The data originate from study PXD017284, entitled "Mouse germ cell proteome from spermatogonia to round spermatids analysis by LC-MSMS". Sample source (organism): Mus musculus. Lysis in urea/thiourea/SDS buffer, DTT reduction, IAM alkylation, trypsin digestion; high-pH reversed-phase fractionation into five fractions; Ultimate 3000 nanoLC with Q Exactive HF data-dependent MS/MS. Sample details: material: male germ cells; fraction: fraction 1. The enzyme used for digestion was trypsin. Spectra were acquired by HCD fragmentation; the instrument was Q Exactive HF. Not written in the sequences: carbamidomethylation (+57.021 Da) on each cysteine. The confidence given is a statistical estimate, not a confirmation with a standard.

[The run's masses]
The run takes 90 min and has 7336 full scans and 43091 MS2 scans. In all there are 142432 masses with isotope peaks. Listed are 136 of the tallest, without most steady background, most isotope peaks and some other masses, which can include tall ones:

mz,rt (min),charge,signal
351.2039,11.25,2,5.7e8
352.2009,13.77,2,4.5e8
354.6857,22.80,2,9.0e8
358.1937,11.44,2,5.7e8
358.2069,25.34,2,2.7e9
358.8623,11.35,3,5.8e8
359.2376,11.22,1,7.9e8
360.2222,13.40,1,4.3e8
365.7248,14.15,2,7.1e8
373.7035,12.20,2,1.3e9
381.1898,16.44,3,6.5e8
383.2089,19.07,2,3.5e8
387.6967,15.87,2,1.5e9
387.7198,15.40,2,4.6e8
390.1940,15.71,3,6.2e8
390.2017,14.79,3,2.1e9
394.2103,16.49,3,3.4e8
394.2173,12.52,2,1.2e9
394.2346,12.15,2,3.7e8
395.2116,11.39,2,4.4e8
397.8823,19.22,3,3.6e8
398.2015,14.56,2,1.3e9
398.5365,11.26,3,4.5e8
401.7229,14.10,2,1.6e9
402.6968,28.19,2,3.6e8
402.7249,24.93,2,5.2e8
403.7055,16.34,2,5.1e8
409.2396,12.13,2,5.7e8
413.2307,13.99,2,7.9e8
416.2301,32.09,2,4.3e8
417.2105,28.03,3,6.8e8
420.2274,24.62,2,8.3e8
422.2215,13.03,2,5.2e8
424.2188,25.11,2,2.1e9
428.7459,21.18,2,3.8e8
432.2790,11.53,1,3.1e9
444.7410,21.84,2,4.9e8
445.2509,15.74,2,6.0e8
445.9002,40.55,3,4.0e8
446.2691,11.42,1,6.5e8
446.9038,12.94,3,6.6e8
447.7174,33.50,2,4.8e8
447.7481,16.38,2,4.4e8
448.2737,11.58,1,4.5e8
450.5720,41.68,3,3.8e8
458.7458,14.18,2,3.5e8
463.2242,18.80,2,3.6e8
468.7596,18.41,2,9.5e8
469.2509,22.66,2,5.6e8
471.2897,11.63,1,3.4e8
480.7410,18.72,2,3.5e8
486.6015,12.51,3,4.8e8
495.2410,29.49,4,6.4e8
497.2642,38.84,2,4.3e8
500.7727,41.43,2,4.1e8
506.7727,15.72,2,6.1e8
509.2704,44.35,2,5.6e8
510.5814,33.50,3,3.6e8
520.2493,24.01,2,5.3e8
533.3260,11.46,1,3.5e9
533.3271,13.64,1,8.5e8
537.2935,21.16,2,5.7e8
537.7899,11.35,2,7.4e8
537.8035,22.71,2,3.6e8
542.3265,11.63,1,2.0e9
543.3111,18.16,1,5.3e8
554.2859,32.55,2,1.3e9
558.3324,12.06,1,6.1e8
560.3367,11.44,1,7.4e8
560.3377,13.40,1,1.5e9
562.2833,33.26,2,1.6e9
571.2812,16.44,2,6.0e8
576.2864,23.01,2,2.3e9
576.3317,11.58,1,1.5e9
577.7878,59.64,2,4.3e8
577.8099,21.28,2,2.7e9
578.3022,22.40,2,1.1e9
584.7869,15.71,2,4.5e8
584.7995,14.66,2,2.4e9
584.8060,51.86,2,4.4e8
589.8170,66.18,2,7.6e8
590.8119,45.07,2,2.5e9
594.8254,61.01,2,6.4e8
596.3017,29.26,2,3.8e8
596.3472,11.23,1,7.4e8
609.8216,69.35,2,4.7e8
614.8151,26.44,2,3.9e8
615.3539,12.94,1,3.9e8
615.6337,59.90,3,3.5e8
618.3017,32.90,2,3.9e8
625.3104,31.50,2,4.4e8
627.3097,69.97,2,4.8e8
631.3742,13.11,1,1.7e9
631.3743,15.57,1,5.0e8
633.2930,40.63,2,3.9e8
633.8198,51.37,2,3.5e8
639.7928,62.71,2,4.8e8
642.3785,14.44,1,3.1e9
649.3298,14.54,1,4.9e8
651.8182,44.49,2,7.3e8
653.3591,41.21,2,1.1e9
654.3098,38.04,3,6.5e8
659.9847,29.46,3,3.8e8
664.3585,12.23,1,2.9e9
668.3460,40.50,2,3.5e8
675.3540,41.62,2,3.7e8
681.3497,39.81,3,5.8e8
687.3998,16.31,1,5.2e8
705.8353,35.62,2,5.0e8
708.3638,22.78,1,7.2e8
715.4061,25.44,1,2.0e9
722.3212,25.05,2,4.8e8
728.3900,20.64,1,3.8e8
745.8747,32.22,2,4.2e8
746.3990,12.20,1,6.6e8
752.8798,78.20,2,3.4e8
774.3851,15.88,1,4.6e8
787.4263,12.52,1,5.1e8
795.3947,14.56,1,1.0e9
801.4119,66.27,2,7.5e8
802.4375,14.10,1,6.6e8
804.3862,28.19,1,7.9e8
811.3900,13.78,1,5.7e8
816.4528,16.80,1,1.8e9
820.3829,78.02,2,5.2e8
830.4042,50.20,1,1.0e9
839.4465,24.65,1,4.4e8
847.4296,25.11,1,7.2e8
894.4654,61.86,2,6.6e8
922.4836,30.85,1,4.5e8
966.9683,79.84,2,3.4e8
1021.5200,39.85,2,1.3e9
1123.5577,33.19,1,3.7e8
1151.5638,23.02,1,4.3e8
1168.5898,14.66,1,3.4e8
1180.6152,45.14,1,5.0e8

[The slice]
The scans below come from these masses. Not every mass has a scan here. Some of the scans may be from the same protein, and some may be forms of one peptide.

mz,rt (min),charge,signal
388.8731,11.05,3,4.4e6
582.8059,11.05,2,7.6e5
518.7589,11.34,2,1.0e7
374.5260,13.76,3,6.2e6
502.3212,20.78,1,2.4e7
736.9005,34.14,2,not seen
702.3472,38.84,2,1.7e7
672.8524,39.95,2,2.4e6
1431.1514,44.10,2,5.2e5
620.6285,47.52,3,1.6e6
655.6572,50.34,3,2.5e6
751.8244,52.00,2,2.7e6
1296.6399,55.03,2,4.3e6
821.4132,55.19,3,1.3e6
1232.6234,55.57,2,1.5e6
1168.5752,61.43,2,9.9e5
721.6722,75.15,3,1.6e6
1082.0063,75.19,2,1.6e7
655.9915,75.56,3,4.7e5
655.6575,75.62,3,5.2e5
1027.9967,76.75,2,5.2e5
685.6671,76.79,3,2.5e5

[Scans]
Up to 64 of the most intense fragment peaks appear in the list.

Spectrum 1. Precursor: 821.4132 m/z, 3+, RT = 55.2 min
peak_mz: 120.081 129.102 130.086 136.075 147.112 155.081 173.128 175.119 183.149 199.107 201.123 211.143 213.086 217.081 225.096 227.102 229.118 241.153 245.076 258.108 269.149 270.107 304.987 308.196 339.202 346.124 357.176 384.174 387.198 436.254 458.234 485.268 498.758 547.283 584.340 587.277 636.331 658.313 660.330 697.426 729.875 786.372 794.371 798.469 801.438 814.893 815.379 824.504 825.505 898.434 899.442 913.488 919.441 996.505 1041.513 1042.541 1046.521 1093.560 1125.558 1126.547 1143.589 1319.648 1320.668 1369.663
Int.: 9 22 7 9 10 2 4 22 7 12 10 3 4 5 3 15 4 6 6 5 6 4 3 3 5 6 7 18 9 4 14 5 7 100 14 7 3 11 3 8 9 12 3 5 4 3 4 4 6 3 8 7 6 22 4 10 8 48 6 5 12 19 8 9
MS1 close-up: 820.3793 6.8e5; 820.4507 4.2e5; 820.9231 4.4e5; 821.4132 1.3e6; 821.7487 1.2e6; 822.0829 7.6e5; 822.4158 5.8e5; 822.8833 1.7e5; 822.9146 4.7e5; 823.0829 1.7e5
Assignment: KVDAAVLTDETPEPPLQAEAPDR, probability 0.99
Protein: RING finger protein 17 (Rnf17, Q99MV7)
Marked peaks: {"y1 +R": 175.119, "y3 +PD": 387.198, "y4 +A": 458.234, "y5 +E": 587.277, "y6 +A": 658.313, "y7 +Q": 786.372, "y8 +L": 899.442, "y9 +P": 996.505, "y9 2+": 498.758, "y10 +P": 1093.560, "y10 2+": 547.283, "y12 +PE": 1319.648, "y12 2+": 660.330, "b5": 485.268, "b6 +V": 584.340, "b7 +L": 697.426, "b8 +T": 798.469, "b9 +D": 913.488, "b10 +E": 1042.541, "b11 +T": 1143.589, "b13 +PE": 1369.663, "b2-NH3": 211.143, "b4-NH3 2+": 199.107, "b11-H2O": 1125.558, "b11-NH3": 1126.547, "int PD": 213.086, "int TD": 217.081, "int PE": 227.102, "int DE": 245.076, "int DAA": 258.108, "int PPL": 308.196, "int PLQ": 339.202, "int TDE": 346.124, "int VDAA": 357.176, "int PPLQ": 436.254, "int PPLQAE": 636.331}

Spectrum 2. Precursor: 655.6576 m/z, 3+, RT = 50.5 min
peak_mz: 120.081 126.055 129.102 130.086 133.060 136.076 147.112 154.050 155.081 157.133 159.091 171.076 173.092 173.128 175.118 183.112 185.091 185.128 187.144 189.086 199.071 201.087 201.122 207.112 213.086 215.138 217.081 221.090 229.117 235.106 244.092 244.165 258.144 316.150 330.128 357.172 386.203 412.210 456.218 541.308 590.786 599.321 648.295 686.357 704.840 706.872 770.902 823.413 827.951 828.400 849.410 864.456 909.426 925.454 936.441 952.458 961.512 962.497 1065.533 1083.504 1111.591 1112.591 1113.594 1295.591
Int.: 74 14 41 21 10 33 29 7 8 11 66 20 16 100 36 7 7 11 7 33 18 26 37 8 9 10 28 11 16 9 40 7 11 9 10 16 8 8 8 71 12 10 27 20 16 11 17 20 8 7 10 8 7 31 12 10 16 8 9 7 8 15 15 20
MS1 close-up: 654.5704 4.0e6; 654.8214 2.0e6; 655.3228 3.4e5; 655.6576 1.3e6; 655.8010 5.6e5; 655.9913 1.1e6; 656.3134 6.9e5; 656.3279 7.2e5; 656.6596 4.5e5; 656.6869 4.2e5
Assignment: TVDQLIN(deam)DLEHSSSIHR, probability 0.99
Protein: RING finger protein 17 (Rnf17, Q99MV7)
Marked peaks: {"y1 +R": 175.118, "y5": 599.321, "y6 +S": 686.357, "y7 +H": 823.413, "y7 2+": 412.210, "y8 +E": 952.458, "y9 +L": 1065.533, "y10 2+ +D": 590.786, "y11 +N(deam)": 1295.591, "y11 2+": 648.295, "y12 2+ +I": 704.840, "b2 +TV": 201.122, "b3 +D": 316.150, "b2-H2O": 183.112, "a2": 173.128}

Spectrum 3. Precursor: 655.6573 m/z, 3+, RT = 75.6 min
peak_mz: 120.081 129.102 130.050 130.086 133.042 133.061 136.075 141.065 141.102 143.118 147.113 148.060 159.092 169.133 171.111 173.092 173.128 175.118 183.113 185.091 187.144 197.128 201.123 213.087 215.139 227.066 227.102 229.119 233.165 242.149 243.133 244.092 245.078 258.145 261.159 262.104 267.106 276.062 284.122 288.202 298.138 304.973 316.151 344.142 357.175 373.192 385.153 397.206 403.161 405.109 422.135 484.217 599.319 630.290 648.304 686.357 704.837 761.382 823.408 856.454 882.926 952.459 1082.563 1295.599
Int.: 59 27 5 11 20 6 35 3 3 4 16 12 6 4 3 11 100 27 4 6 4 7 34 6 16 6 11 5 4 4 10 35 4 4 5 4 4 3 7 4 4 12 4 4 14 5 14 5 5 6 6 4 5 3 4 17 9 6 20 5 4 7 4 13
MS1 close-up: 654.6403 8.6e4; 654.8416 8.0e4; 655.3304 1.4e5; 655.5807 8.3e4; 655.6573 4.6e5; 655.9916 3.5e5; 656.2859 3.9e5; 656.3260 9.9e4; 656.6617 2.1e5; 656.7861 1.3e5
The same precursor as scan 2, but 25 min later. The peaks in common include scan 2's y1, y5, y6, y7, y8, y11, y11 2+ and y12 2+.
Assignment: TVDQLIN(deam)DLEHSSSIHR, probability 0.95
Protein: RING finger protein 17 (Rnf17, Q99MV7)
Marked peaks: {"y1 +R": 175.118, "y5": 599.319, "y6 +S": 686.357, "y7 +H": 823.408, "y8 +E": 952.459, "y11 +N(deam)DL": 1295.599, "y11 2+": 648.304, "y12 2+ +I": 704.837, "y13 2+ +L": 761.382, "y15 2+ +DQ": 882.926, "b2 +TV": 201.123, "b3 +D": 316.151, "b2-H2O": 183.113, "b3-H2O": 298.138, "a2": 173.128, "int SSS-H2O": 244.092, "int SSS": 262.104, "int IN(deam)D": 344.142, "int DQL": 357.175}

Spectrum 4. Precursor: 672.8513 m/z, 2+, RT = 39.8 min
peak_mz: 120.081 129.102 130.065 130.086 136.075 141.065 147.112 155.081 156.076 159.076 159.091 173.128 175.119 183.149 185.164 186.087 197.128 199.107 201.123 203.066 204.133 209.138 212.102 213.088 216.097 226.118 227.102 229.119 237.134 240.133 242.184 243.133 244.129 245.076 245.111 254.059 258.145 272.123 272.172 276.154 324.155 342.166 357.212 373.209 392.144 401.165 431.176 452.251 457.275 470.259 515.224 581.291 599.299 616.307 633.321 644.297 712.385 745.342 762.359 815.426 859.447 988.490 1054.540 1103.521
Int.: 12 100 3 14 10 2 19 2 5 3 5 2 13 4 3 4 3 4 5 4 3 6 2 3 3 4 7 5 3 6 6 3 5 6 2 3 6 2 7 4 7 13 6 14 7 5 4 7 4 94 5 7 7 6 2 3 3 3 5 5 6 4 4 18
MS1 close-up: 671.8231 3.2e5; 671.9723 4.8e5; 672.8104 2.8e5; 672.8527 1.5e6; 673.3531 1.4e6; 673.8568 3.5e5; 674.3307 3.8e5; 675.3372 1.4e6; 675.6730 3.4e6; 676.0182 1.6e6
Assignment: IKDEFLEPPEK, probability 0.99
Protein: RING finger protein 17 (Rnf17, Q99MV7)
Marked peaks: {"y1 +K": 147.112, "y2 +E": 276.154, "y3 +P": 373.209, "y4 +P": 470.259, "y5 +E": 599.299, "y6 +L": 712.385, "y7 +F": 859.447, "y8 +E": 988.490, "y9 +D": 1103.521, "y10 2+ +K": 616.307, "b2 +IK": 242.184, "b3 +D": 357.212, "b5 +EF": 633.321, "y1-H2O": 129.102, "y1-NH3": 130.086, "y2-H2O": 258.145, "y4-H2O": 452.251, "y5-H2O": 581.291, "int EP-CO": 199.107, "int EP": 227.102, "int LE": 243.133, "int KD": 244.129, "int DE": 245.076, "int EPP": 324.155, "int DEF": 392.144, "Imm-F": 120.081}

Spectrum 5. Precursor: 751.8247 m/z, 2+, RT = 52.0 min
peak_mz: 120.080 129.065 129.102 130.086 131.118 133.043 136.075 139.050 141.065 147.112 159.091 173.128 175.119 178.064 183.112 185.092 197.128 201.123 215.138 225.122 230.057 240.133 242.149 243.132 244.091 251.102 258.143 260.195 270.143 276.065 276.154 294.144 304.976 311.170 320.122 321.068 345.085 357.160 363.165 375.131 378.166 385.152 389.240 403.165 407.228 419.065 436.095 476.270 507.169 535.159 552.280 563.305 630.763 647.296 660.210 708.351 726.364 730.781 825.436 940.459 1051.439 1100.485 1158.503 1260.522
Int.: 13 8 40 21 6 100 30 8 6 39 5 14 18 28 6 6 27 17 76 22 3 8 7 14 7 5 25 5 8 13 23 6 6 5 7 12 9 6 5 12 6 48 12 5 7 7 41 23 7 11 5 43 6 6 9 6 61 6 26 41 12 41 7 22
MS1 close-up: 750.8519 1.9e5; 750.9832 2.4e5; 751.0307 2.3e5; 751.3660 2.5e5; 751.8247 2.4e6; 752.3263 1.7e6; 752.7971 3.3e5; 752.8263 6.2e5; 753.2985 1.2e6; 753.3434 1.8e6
Assignment: ELCCDVYSSLEK, probability 0.99
Protein: RING finger protein 17 (Rnf17, Q99MV7)
Marked peaks: {"y1 +K": 147.112, "y2 +E": 276.154, "y3 +L": 389.240, "y4 +S": 476.270, "y5 +S": 563.305, "y6 +Y": 726.364, "y7 +V": 825.436, "y8 +D": 940.459, "y9 +C": 1100.485, "y10 +C": 1260.522, "y10 2+": 630.763, "b2 +EL": 243.132, "b3 +C": 403.165, "y1-H2O": 129.102, "y1-NH3": 130.086, "y2-H2O": 258.143, "y6-H2O": 708.351, "b2-H2O": 225.122, "b3-H2O": 385.152, "b5-H2O": 660.210, "a2": 215.138, "int SL-CO": 173.128, "int SL-H2O": 183.112, "int SL": 201.123, "int YS": 251.102, "int CD": 276.065, "int CC": 321.068, "int CDV": 375.131, "int DVY": 378.166, "int CCD": 436.095, "int CCDV": 535.159, "Imm-C(cam)": 133.043, "Imm-Y": 136.075}

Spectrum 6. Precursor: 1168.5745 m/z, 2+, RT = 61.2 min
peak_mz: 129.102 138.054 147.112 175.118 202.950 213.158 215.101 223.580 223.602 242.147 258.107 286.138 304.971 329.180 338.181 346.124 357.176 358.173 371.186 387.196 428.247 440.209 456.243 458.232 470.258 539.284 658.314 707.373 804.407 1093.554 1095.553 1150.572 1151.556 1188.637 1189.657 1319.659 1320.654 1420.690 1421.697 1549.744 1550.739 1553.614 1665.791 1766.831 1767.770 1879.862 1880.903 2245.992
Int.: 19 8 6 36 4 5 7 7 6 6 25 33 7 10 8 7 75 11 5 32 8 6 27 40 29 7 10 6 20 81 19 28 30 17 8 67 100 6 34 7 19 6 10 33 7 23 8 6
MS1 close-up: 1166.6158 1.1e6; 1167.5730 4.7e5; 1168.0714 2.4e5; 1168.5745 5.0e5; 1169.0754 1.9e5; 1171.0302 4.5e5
Assignment: VDAAVLTDETPEPPLQAEAPDR isolated at M+2, probability 0.99
Protein: RING finger protein 17 (Rnf17, Q99MV7)
Marked peaks: {"y1 +R": 175.118, "y3 +PD": 387.196, "y4 +A": 458.232, "y6 +AE": 658.314, "y10": 1093.554, "y12 +PE": 1319.659, "y13 +T": 1420.690, "y14 +E": 1549.744, "b2 +VD": 215.101, "b3 +A": 286.138, "b4 +A": 357.176, "b5 +V": 456.243, "a4": 329.180, "a5": 428.247, "int VL": 213.158, "int LQ": 242.147, "int DAA": 258.107, "int TDE": 346.124, "y12 isotope": 1320.654, "y13 isotope": 1421.697, "y14 isotope": 1550.739}

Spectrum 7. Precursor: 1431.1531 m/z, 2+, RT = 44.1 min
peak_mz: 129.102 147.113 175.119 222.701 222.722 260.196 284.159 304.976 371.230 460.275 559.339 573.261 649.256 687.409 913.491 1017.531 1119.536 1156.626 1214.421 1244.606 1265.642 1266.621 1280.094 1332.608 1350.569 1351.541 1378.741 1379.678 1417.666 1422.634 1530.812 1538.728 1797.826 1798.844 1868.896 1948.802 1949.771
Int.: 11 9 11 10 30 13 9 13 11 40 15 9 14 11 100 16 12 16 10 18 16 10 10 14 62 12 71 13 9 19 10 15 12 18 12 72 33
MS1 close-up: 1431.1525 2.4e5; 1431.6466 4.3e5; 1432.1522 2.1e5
Assignment: SSQASGMSEQASATCPPRDPEQVAELK, probability 0.90
Protein: General vesicular transport factor p115 (Uso1, Q9Z1Z0)
Marked peaks: {"y1 +K": 147.113, "y2 +L": 260.196, "y4 +AE": 460.275, "y5 +V": 559.339, "y6 +Q": 687.409, "y8 +PE": 913.491, "y12": 1378.741, "y17": 1868.896, "y24 2+": 1280.094, "b7": 649.256, "b19": 1948.802, "y1-H2O": 129.102, "y3-H2O": 371.230, "prec-NH3 2+": 1422.634}

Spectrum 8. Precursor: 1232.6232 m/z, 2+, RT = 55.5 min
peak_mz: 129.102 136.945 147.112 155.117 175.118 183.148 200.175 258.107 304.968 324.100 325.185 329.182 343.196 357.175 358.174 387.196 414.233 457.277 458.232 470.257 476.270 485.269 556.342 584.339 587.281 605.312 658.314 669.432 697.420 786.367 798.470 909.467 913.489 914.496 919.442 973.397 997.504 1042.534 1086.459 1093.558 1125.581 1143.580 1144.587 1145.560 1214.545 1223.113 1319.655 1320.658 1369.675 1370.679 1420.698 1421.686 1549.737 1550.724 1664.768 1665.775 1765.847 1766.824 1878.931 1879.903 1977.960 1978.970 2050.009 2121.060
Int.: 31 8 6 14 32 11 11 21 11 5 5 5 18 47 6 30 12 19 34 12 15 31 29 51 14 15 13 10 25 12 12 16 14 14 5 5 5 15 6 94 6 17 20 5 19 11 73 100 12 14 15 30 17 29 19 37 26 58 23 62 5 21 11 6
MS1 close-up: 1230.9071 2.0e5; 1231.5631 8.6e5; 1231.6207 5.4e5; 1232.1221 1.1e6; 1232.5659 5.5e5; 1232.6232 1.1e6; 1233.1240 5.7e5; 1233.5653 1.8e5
Assignment: KVDAAVLTDETPEPPLQAEAPDR isolated at M+2, probability 0.99
Protein: RING finger protein 17 (Rnf17, Q99MV7)
Marked peaks: {"y1 +R": 175.118, "y3 +PD": 387.196, "y4 +A": 458.232, "y5 +E": 587.281, "y6 +A": 658.314, "y7 +Q": 786.367, "y10 +PPL": 1093.558, "y12 +PE": 1319.655, "y13 +T": 1420.698, "y14 +E": 1549.737, "y15 +D": 1664.768, "y18 +VLT": 1977.960, "b3 +KVD": 343.196, "b4 +A": 414.233, "b5 +A": 485.269, "b6 +V": 584.339, "b7 +L": 697.420, "b8 +T": 798.470, "b9 +D": 913.489, "b10 +E": 1042.534, "b11 +T": 1143.580, "b13 +PE": 1369.675, "b3-H2O": 325.185, "b11-H2O": 1125.581, "a2": 200.175, "a5": 457.277, "a6": 556.342, "prec-NH3 2+": 1223.113, "int DAA": 258.107, "int VDAA": 357.175, "b9 isotope": 914.496, "b11 isotope": 1144.587, "y12 isotope": 1320.658, "b13 isotope": 1370.679, "y15 isotope": 1665.775, "y18 isotope": 1978.970}

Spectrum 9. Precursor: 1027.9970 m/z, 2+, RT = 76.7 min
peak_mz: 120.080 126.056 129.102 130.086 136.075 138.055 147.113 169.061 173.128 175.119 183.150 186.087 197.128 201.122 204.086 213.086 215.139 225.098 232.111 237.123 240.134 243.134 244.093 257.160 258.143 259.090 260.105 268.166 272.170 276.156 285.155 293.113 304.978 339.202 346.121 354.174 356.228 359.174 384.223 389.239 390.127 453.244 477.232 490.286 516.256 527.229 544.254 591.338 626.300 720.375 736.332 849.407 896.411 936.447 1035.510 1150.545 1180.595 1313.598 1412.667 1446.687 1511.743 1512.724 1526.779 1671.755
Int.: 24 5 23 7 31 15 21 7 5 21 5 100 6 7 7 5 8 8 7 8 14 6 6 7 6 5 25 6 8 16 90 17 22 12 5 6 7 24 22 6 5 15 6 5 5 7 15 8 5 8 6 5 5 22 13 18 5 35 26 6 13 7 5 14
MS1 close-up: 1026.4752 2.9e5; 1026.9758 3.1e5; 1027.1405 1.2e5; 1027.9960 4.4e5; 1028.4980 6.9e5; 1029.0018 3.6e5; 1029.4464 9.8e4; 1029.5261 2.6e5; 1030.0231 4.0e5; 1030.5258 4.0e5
Assignment: ANVVCVVYDVSEETTIEK, probability 0.99
Protein: Mitochondrial Rho GTPase 2 (Rhot2, Q8JZN7)
Marked peaks: {"y1 +K": 147.113, "y2 +E": 276.156, "y3 +I": 389.239, "y4 +T": 490.286, "y5 +T": 591.338, "y6 +E": 720.375, "y7 +E": 849.407, "y8 +S": 936.447, "y9 +V": 1035.510, "y10 +D": 1150.545, "y11 +Y": 1313.598, "y12 +V": 1412.667, "y13 +V": 1511.743, "y14 +C": 1671.755, "b2 +AN": 186.087, "b3 +V": 285.155, "b4 +V": 384.223, "b5 +C": 544.254, "y1-H2O": 129.102, "y1-NH3": 130.086, "y2-H2O": 258.143, "b2-NH3": 169.061, "b5-NH3": 527.229, "b6-NH3": 626.300, "a3": 257.160, "a4": 356.228, "a5": 516.256, "int TI-H2O": 197.128, "int TI": 215.139, "int VC-CO": 232.111, "int IE": 243.134, "int EE": 259.090, "int VC": 260.105, "int SEE": 346.121, "int VVC": 359.174, "int VVYD": 477.232, "Imm-Y": 136.075}

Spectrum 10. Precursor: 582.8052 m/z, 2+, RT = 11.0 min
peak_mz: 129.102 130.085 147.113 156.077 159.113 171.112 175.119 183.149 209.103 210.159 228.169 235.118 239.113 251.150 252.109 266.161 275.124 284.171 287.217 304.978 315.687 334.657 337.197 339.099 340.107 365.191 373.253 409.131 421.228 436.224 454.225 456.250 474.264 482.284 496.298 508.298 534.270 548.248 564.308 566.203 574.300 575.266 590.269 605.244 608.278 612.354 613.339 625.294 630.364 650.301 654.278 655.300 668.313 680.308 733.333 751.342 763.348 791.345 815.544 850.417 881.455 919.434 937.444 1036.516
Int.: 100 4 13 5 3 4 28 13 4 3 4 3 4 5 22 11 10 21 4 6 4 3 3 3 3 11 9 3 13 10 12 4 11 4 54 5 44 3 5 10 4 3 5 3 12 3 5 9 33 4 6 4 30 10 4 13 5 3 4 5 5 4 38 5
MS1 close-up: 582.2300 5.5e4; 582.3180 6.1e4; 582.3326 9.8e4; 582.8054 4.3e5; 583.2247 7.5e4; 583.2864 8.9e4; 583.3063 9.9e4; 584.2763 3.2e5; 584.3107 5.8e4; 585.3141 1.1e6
Assignment: KVSVASGDHHK, probability 0.99
Protein: RING finger protein 17 (Rnf17, Q99MV7)
Marked peaks: {"y1 +K": 147.113, "y2 +H": 284.171, "y3 +H": 421.228, "y6 +SGD": 680.308, "y7 +A": 751.342, "y8 +V": 850.417, "y9 +S": 937.444, "y10 +V": 1036.516, "b2 +KV": 228.169, "b9": 881.455, "y1-H2O": 129.102, "y1-NH3": 130.085, "y2-H2O": 266.161, "y5-H2O": 575.266, "y7-H2O": 733.333, "y9-H2O": 919.434, "b2-H2O": 210.159, "prec-NH3 2+": 574.300}

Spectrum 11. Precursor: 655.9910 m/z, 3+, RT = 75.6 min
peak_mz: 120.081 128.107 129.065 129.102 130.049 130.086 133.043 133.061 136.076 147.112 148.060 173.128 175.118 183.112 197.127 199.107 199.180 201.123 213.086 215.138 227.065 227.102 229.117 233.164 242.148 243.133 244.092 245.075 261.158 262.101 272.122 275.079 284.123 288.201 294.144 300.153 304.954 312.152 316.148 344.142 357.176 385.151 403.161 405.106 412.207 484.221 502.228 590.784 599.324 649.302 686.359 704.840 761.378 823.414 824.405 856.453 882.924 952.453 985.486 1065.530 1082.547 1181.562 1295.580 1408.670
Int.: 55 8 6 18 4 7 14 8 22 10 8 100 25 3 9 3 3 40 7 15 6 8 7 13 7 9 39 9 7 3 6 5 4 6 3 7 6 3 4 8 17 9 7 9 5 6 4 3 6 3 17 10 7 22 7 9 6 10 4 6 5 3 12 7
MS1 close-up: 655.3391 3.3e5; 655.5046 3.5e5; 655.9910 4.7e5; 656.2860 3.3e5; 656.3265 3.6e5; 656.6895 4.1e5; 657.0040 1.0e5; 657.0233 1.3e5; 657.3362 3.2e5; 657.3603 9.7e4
Assignment: TVDQLIN(deam)DLEHSSSIHR isolated at M+1, probability 0.90
Protein: RING finger protein 17 (Rnf17, Q99MV7)
Marked peaks: {"y1 +R": 175.118, "y5": 599.324, "y6 +S": 686.359, "y7 +H": 823.414, "y7 2+": 412.207, "y8 +E": 952.453, "y9 +L": 1065.530, "y10 2+ +D": 590.784, "y11 +N(deam)": 1295.580, "y12 +I": 1408.670, "y12 2+": 704.840, "y13 2+ +L": 761.378, "y15 2+ +DQ": 882.924, "b2 +TV": 201.123, "b3 +D": 316.148, "b2-H2O": 183.112, "a2": 173.128, "int SSS-H2O": 244.092, "int SSS": 262.101, "int IN(deam)D": 344.142, "int DQL": 357.176}

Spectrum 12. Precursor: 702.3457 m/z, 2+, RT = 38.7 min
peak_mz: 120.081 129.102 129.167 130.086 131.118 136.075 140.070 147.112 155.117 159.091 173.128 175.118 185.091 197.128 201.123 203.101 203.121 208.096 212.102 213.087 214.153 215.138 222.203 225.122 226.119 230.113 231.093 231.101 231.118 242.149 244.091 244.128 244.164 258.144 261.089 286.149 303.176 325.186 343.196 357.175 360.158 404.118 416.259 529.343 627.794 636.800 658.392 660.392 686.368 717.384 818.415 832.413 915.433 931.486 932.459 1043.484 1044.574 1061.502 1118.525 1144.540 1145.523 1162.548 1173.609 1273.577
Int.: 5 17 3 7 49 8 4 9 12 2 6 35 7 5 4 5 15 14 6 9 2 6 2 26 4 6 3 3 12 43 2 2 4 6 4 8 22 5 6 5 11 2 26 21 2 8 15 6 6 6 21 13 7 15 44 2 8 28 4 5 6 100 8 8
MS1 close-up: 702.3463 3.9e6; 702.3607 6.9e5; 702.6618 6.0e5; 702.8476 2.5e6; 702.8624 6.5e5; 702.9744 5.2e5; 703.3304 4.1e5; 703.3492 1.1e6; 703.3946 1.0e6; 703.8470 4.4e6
Assignment: LQTENCELLQR, probability 0.99
Protein: General vesicular transport factor p115 (Uso1, Q9Z1Z0)
Marked peaks: {"y1 +R": 175.118, "y2 +Q": 303.176, "y3 +L": 416.259, "y4 +L": 529.343, "y5 +E": 658.392, "y6 +C": 818.415, "y7 +N": 932.459, "y8 +E": 1061.502, "y9 +T": 1162.548, "b2 +LQ": 242.149, "b3 +T": 343.196, "y2-NH3": 286.149, "y7-NH3": 915.433, "y8-H2O": 1043.484, "y9-H2O": 1144.540, "y9-NH3": 1145.523, "y10-NH3": 1273.577, "y10-H2O 2+": 636.800, "b2-NH3": 225.122, "b3-H2O": 325.186, "a2": 214.153, "int QT-H2O": 212.102, "int QT": 230.113, "int EN": 244.091}
Likely also present: VMEIVDADEKVR/2 at m/z 702.36, with b2 231.118, b3 360.158, y6 717.384, y7 832.413, y8 931.486, y10 1173.609

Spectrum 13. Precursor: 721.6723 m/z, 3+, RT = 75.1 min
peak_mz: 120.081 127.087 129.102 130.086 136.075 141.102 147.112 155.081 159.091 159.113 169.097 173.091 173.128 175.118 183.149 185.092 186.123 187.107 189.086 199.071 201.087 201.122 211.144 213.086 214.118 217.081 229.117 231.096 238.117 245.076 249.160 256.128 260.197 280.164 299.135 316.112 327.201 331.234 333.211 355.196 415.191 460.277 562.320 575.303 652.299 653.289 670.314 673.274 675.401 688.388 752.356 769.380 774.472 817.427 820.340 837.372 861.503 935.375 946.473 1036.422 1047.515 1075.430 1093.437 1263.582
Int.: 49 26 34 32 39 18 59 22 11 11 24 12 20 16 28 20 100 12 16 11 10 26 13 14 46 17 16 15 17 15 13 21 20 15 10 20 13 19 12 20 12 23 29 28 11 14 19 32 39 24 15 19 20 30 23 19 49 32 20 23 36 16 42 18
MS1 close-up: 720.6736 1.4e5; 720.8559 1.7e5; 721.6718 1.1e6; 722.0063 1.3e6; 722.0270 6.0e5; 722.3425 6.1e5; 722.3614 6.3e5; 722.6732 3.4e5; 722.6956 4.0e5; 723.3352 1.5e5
Assignment: NVSNPSAVMSETEEIDEALK, probability 0.99
Protein: RING finger protein 17 (Rnf17, Q99MV7)
Marked peaks: {"y1 +K": 147.112, "y2 +L": 260.197, "y3 +A": 331.234, "y4 +E": 460.277, "y5 +D": 575.303, "y6 +I": 688.388, "y7 +E": 817.427, "y8 +E": 946.473, "y9 +T": 1047.515, "y11 +SE": 1263.582, "b2 +NV": 214.118, "b4 +SN": 415.191, "b7 +PSA": 670.314, "b8 +V": 769.380, "y1-H2O": 129.102, "y1-NH3": 130.086, "b7-H2O": 652.299, "b7-NH3": 653.289, "b8-NH3": 752.356, "a2": 186.123, "int PSA-H2O": 238.117, "int PSA": 256.128, "int SNP": 299.135, "int DEA": 316.112, "int PSAV": 355.196}

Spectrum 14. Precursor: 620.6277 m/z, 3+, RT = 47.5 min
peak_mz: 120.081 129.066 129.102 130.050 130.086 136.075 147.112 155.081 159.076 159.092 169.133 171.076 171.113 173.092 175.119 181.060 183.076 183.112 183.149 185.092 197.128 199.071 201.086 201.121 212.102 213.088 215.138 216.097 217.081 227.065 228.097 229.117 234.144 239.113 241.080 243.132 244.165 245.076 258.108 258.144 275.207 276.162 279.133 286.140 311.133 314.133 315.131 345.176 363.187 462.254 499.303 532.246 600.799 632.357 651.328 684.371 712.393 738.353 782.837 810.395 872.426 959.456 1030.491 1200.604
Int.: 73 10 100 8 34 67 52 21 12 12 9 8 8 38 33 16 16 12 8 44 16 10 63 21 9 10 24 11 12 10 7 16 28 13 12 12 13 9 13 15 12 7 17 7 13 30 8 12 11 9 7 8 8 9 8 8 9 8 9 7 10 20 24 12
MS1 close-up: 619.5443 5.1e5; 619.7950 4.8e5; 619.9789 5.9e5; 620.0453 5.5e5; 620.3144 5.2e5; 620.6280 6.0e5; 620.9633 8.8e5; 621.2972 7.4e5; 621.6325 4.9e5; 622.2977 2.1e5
Assignment: (ac)-AAEASSTGLASCHLVESK, probability 0.99
Protein: RING finger protein 17 (Rnf17, Q99MV7)
Marked peaks: {"y1 +K": 147.112, "y2 +S": 234.144, "y3 +E": 363.187, "y4 +V": 462.254, "y6 +HL": 712.393, "y7 +C": 872.426, "y8 +S": 959.456, "y9 +A": 1030.491, "y11 +GL": 1200.604, "y11 2+": 600.799, "y12 2+ +T": 651.328, "y14 2+ +SS": 738.353, "b2 +(ac)-AA": 185.092, "b3 +E": 314.133, "y1-H2O": 129.102, "y1-NH3": 130.086, "y3-H2O": 345.176, "y3-H2O 2+": 173.092, "a3": 286.140}

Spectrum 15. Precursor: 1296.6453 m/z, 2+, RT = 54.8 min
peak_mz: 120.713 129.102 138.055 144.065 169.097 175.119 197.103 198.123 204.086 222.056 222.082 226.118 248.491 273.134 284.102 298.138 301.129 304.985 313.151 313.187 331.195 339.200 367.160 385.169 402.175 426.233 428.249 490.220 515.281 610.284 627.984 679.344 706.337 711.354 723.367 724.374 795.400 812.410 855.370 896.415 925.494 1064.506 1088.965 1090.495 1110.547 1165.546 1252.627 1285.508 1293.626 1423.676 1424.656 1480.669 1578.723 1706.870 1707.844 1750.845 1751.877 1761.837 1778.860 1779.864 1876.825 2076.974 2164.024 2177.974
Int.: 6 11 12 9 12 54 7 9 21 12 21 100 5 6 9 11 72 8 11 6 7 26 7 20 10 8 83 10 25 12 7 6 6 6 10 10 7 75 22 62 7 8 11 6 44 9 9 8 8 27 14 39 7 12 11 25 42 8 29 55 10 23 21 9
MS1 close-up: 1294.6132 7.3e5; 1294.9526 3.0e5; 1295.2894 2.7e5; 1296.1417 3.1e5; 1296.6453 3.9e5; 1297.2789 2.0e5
Assignment: not identified

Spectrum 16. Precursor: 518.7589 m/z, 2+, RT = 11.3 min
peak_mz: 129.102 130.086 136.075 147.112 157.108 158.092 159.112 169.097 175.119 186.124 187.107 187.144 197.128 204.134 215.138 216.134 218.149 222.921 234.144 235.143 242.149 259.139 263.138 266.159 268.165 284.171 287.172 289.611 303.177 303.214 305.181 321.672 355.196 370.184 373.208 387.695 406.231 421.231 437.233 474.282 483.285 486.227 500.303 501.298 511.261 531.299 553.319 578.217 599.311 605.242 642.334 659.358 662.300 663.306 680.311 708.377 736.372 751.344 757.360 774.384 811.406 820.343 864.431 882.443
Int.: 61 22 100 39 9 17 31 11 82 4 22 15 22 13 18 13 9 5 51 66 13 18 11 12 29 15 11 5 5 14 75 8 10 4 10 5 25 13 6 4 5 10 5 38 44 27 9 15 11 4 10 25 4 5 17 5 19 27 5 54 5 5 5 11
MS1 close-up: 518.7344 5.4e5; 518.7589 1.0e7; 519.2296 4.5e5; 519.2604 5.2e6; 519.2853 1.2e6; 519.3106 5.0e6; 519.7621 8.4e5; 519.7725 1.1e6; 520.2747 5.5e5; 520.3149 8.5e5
Against scan 10, this peptide measures about 128.09 Da lighter. Shared peaks include scan 10's y1, y2, y3, y6 and y7.
Assignment: VSVASGDHHK, probability 0.95
Protein: RING finger protein 17 (Rnf17, Q99MV7)
Marked peaks: {"y1 +K": 147.112, "y2 +H": 284.171, "y3 +H": 421.231, "y6 +SGD": 680.311, "y7 +A": 751.344, "b2 +VS": 187.107, "y1-H2O": 129.102, "y1-NH3": 130.086, "y2-H2O": 266.159, "y6-H2O": 662.300, "b2-H2O": 169.097, "b3-H2O": 268.165, "a2": 159.112}

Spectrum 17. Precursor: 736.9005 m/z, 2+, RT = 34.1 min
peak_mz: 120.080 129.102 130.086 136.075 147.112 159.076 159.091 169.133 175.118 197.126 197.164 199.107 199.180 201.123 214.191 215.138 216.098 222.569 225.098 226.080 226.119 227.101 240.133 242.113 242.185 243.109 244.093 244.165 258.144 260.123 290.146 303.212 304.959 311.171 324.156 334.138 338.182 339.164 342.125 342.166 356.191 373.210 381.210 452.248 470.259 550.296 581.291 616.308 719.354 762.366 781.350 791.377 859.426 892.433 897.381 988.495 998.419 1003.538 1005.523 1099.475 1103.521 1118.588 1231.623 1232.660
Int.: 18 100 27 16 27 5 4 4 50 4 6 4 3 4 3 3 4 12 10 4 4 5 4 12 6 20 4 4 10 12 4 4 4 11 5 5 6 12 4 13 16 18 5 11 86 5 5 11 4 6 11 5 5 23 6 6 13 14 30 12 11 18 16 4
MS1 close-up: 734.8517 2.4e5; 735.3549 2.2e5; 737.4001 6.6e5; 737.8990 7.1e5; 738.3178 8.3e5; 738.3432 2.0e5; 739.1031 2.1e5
Relative to scan 4, the neutral mass is about 128.10 Da heavier. Shared peaks include that scan's y1, y3, y4, y8, y9 and y10 2+.
Assignment: KIKDEFLEPPEK, probability 0.99
Protein: RING finger protein 17 (Rnf17, Q99MV7)
Marked peaks: {"y1 +K": 147.112, "y3 +PE": 373.210, "y4 +P": 470.259, "y8": 988.495, "y9 +D": 1103.521, "y10 +K": 1231.623, "y10 2+": 616.308, "b2 +KI": 242.185, "b6 2+": 381.210, "b8 +LE": 1003.538, "y1-H2O": 129.102, "y1-NH3": 130.086, "y2-H2O": 258.144, "y4-H2O": 452.248, "y5-H2O": 581.291, "a2": 214.191, "int EPP": 324.156, "Imm-F": 120.080}

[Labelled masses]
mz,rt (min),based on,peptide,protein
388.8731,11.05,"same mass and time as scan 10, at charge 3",KVSVASGDHHK,Rnf17
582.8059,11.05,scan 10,KVSVASGDHHK,Rnf17
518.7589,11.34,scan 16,VSVASGDHHK,Rnf17
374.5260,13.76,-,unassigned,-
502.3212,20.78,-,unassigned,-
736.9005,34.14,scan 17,KIKDEFLEPPEK,Rnf17
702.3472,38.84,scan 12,LQTENCELLQR,Uso1
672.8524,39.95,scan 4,IKDEFLEPPEK,Rnf17
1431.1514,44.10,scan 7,SSQASGMSEQASATCPPRDPEQVAELK,Uso1
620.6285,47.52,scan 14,(ac)-AAEASSTGLASCHLVESK,Rnf17
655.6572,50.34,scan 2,TVDQLIN(deam)DLEHSSSIHR,Rnf17
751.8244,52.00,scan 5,ELCCDVYSSLEK,Rnf17
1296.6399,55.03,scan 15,unassigned,-
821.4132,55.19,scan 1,KVDAAVLTDETPEPPLQAEAPDR,Rnf17
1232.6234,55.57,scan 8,KVDAAVLTDETPEPPLQAEAPDR isolated at M+2,Rnf17
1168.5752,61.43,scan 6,VDAAVLTDETPEPPLQAEAPDR isolated at M+2,Rnf17
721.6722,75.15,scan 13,NVSNPSAVMSETEEIDEALK,Rnf17
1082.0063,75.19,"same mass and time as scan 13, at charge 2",NVSNPSAVMSETEEIDEALK,Rnf17
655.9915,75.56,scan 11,TVDQLIN(deam)DLEHSSSIHR isolated at M+1,Rnf17
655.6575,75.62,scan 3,TVDQLIN(deam)DLEHSSSIHR,Rnf17
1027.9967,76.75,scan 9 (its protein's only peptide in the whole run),ANVVCVVYDVSEETTIEK,Rhot2 (rests on one peptide)
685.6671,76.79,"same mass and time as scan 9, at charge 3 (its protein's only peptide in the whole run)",ANVVCVVYDVSEETTIEK,Rhot2 (rests on one peptide)

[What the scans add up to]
- Scans 1, 2, 3, 4, 5, 6, 8, 10, 11, 13, 14, 16 and 17: 10 peptides of RING finger protein 17 (Rnf17, Q99MV7). These scans cover residues 2-19, 36-46, 115-151, 328-339, 341-363 and 801-812 of its 1640 residues.
- Scans 7 and 12: 2 peptides of General vesicular transport factor p115 (Uso1, Q9Z1Z0). These scans cover residues 765-791 and 811-821 of its 959 residues.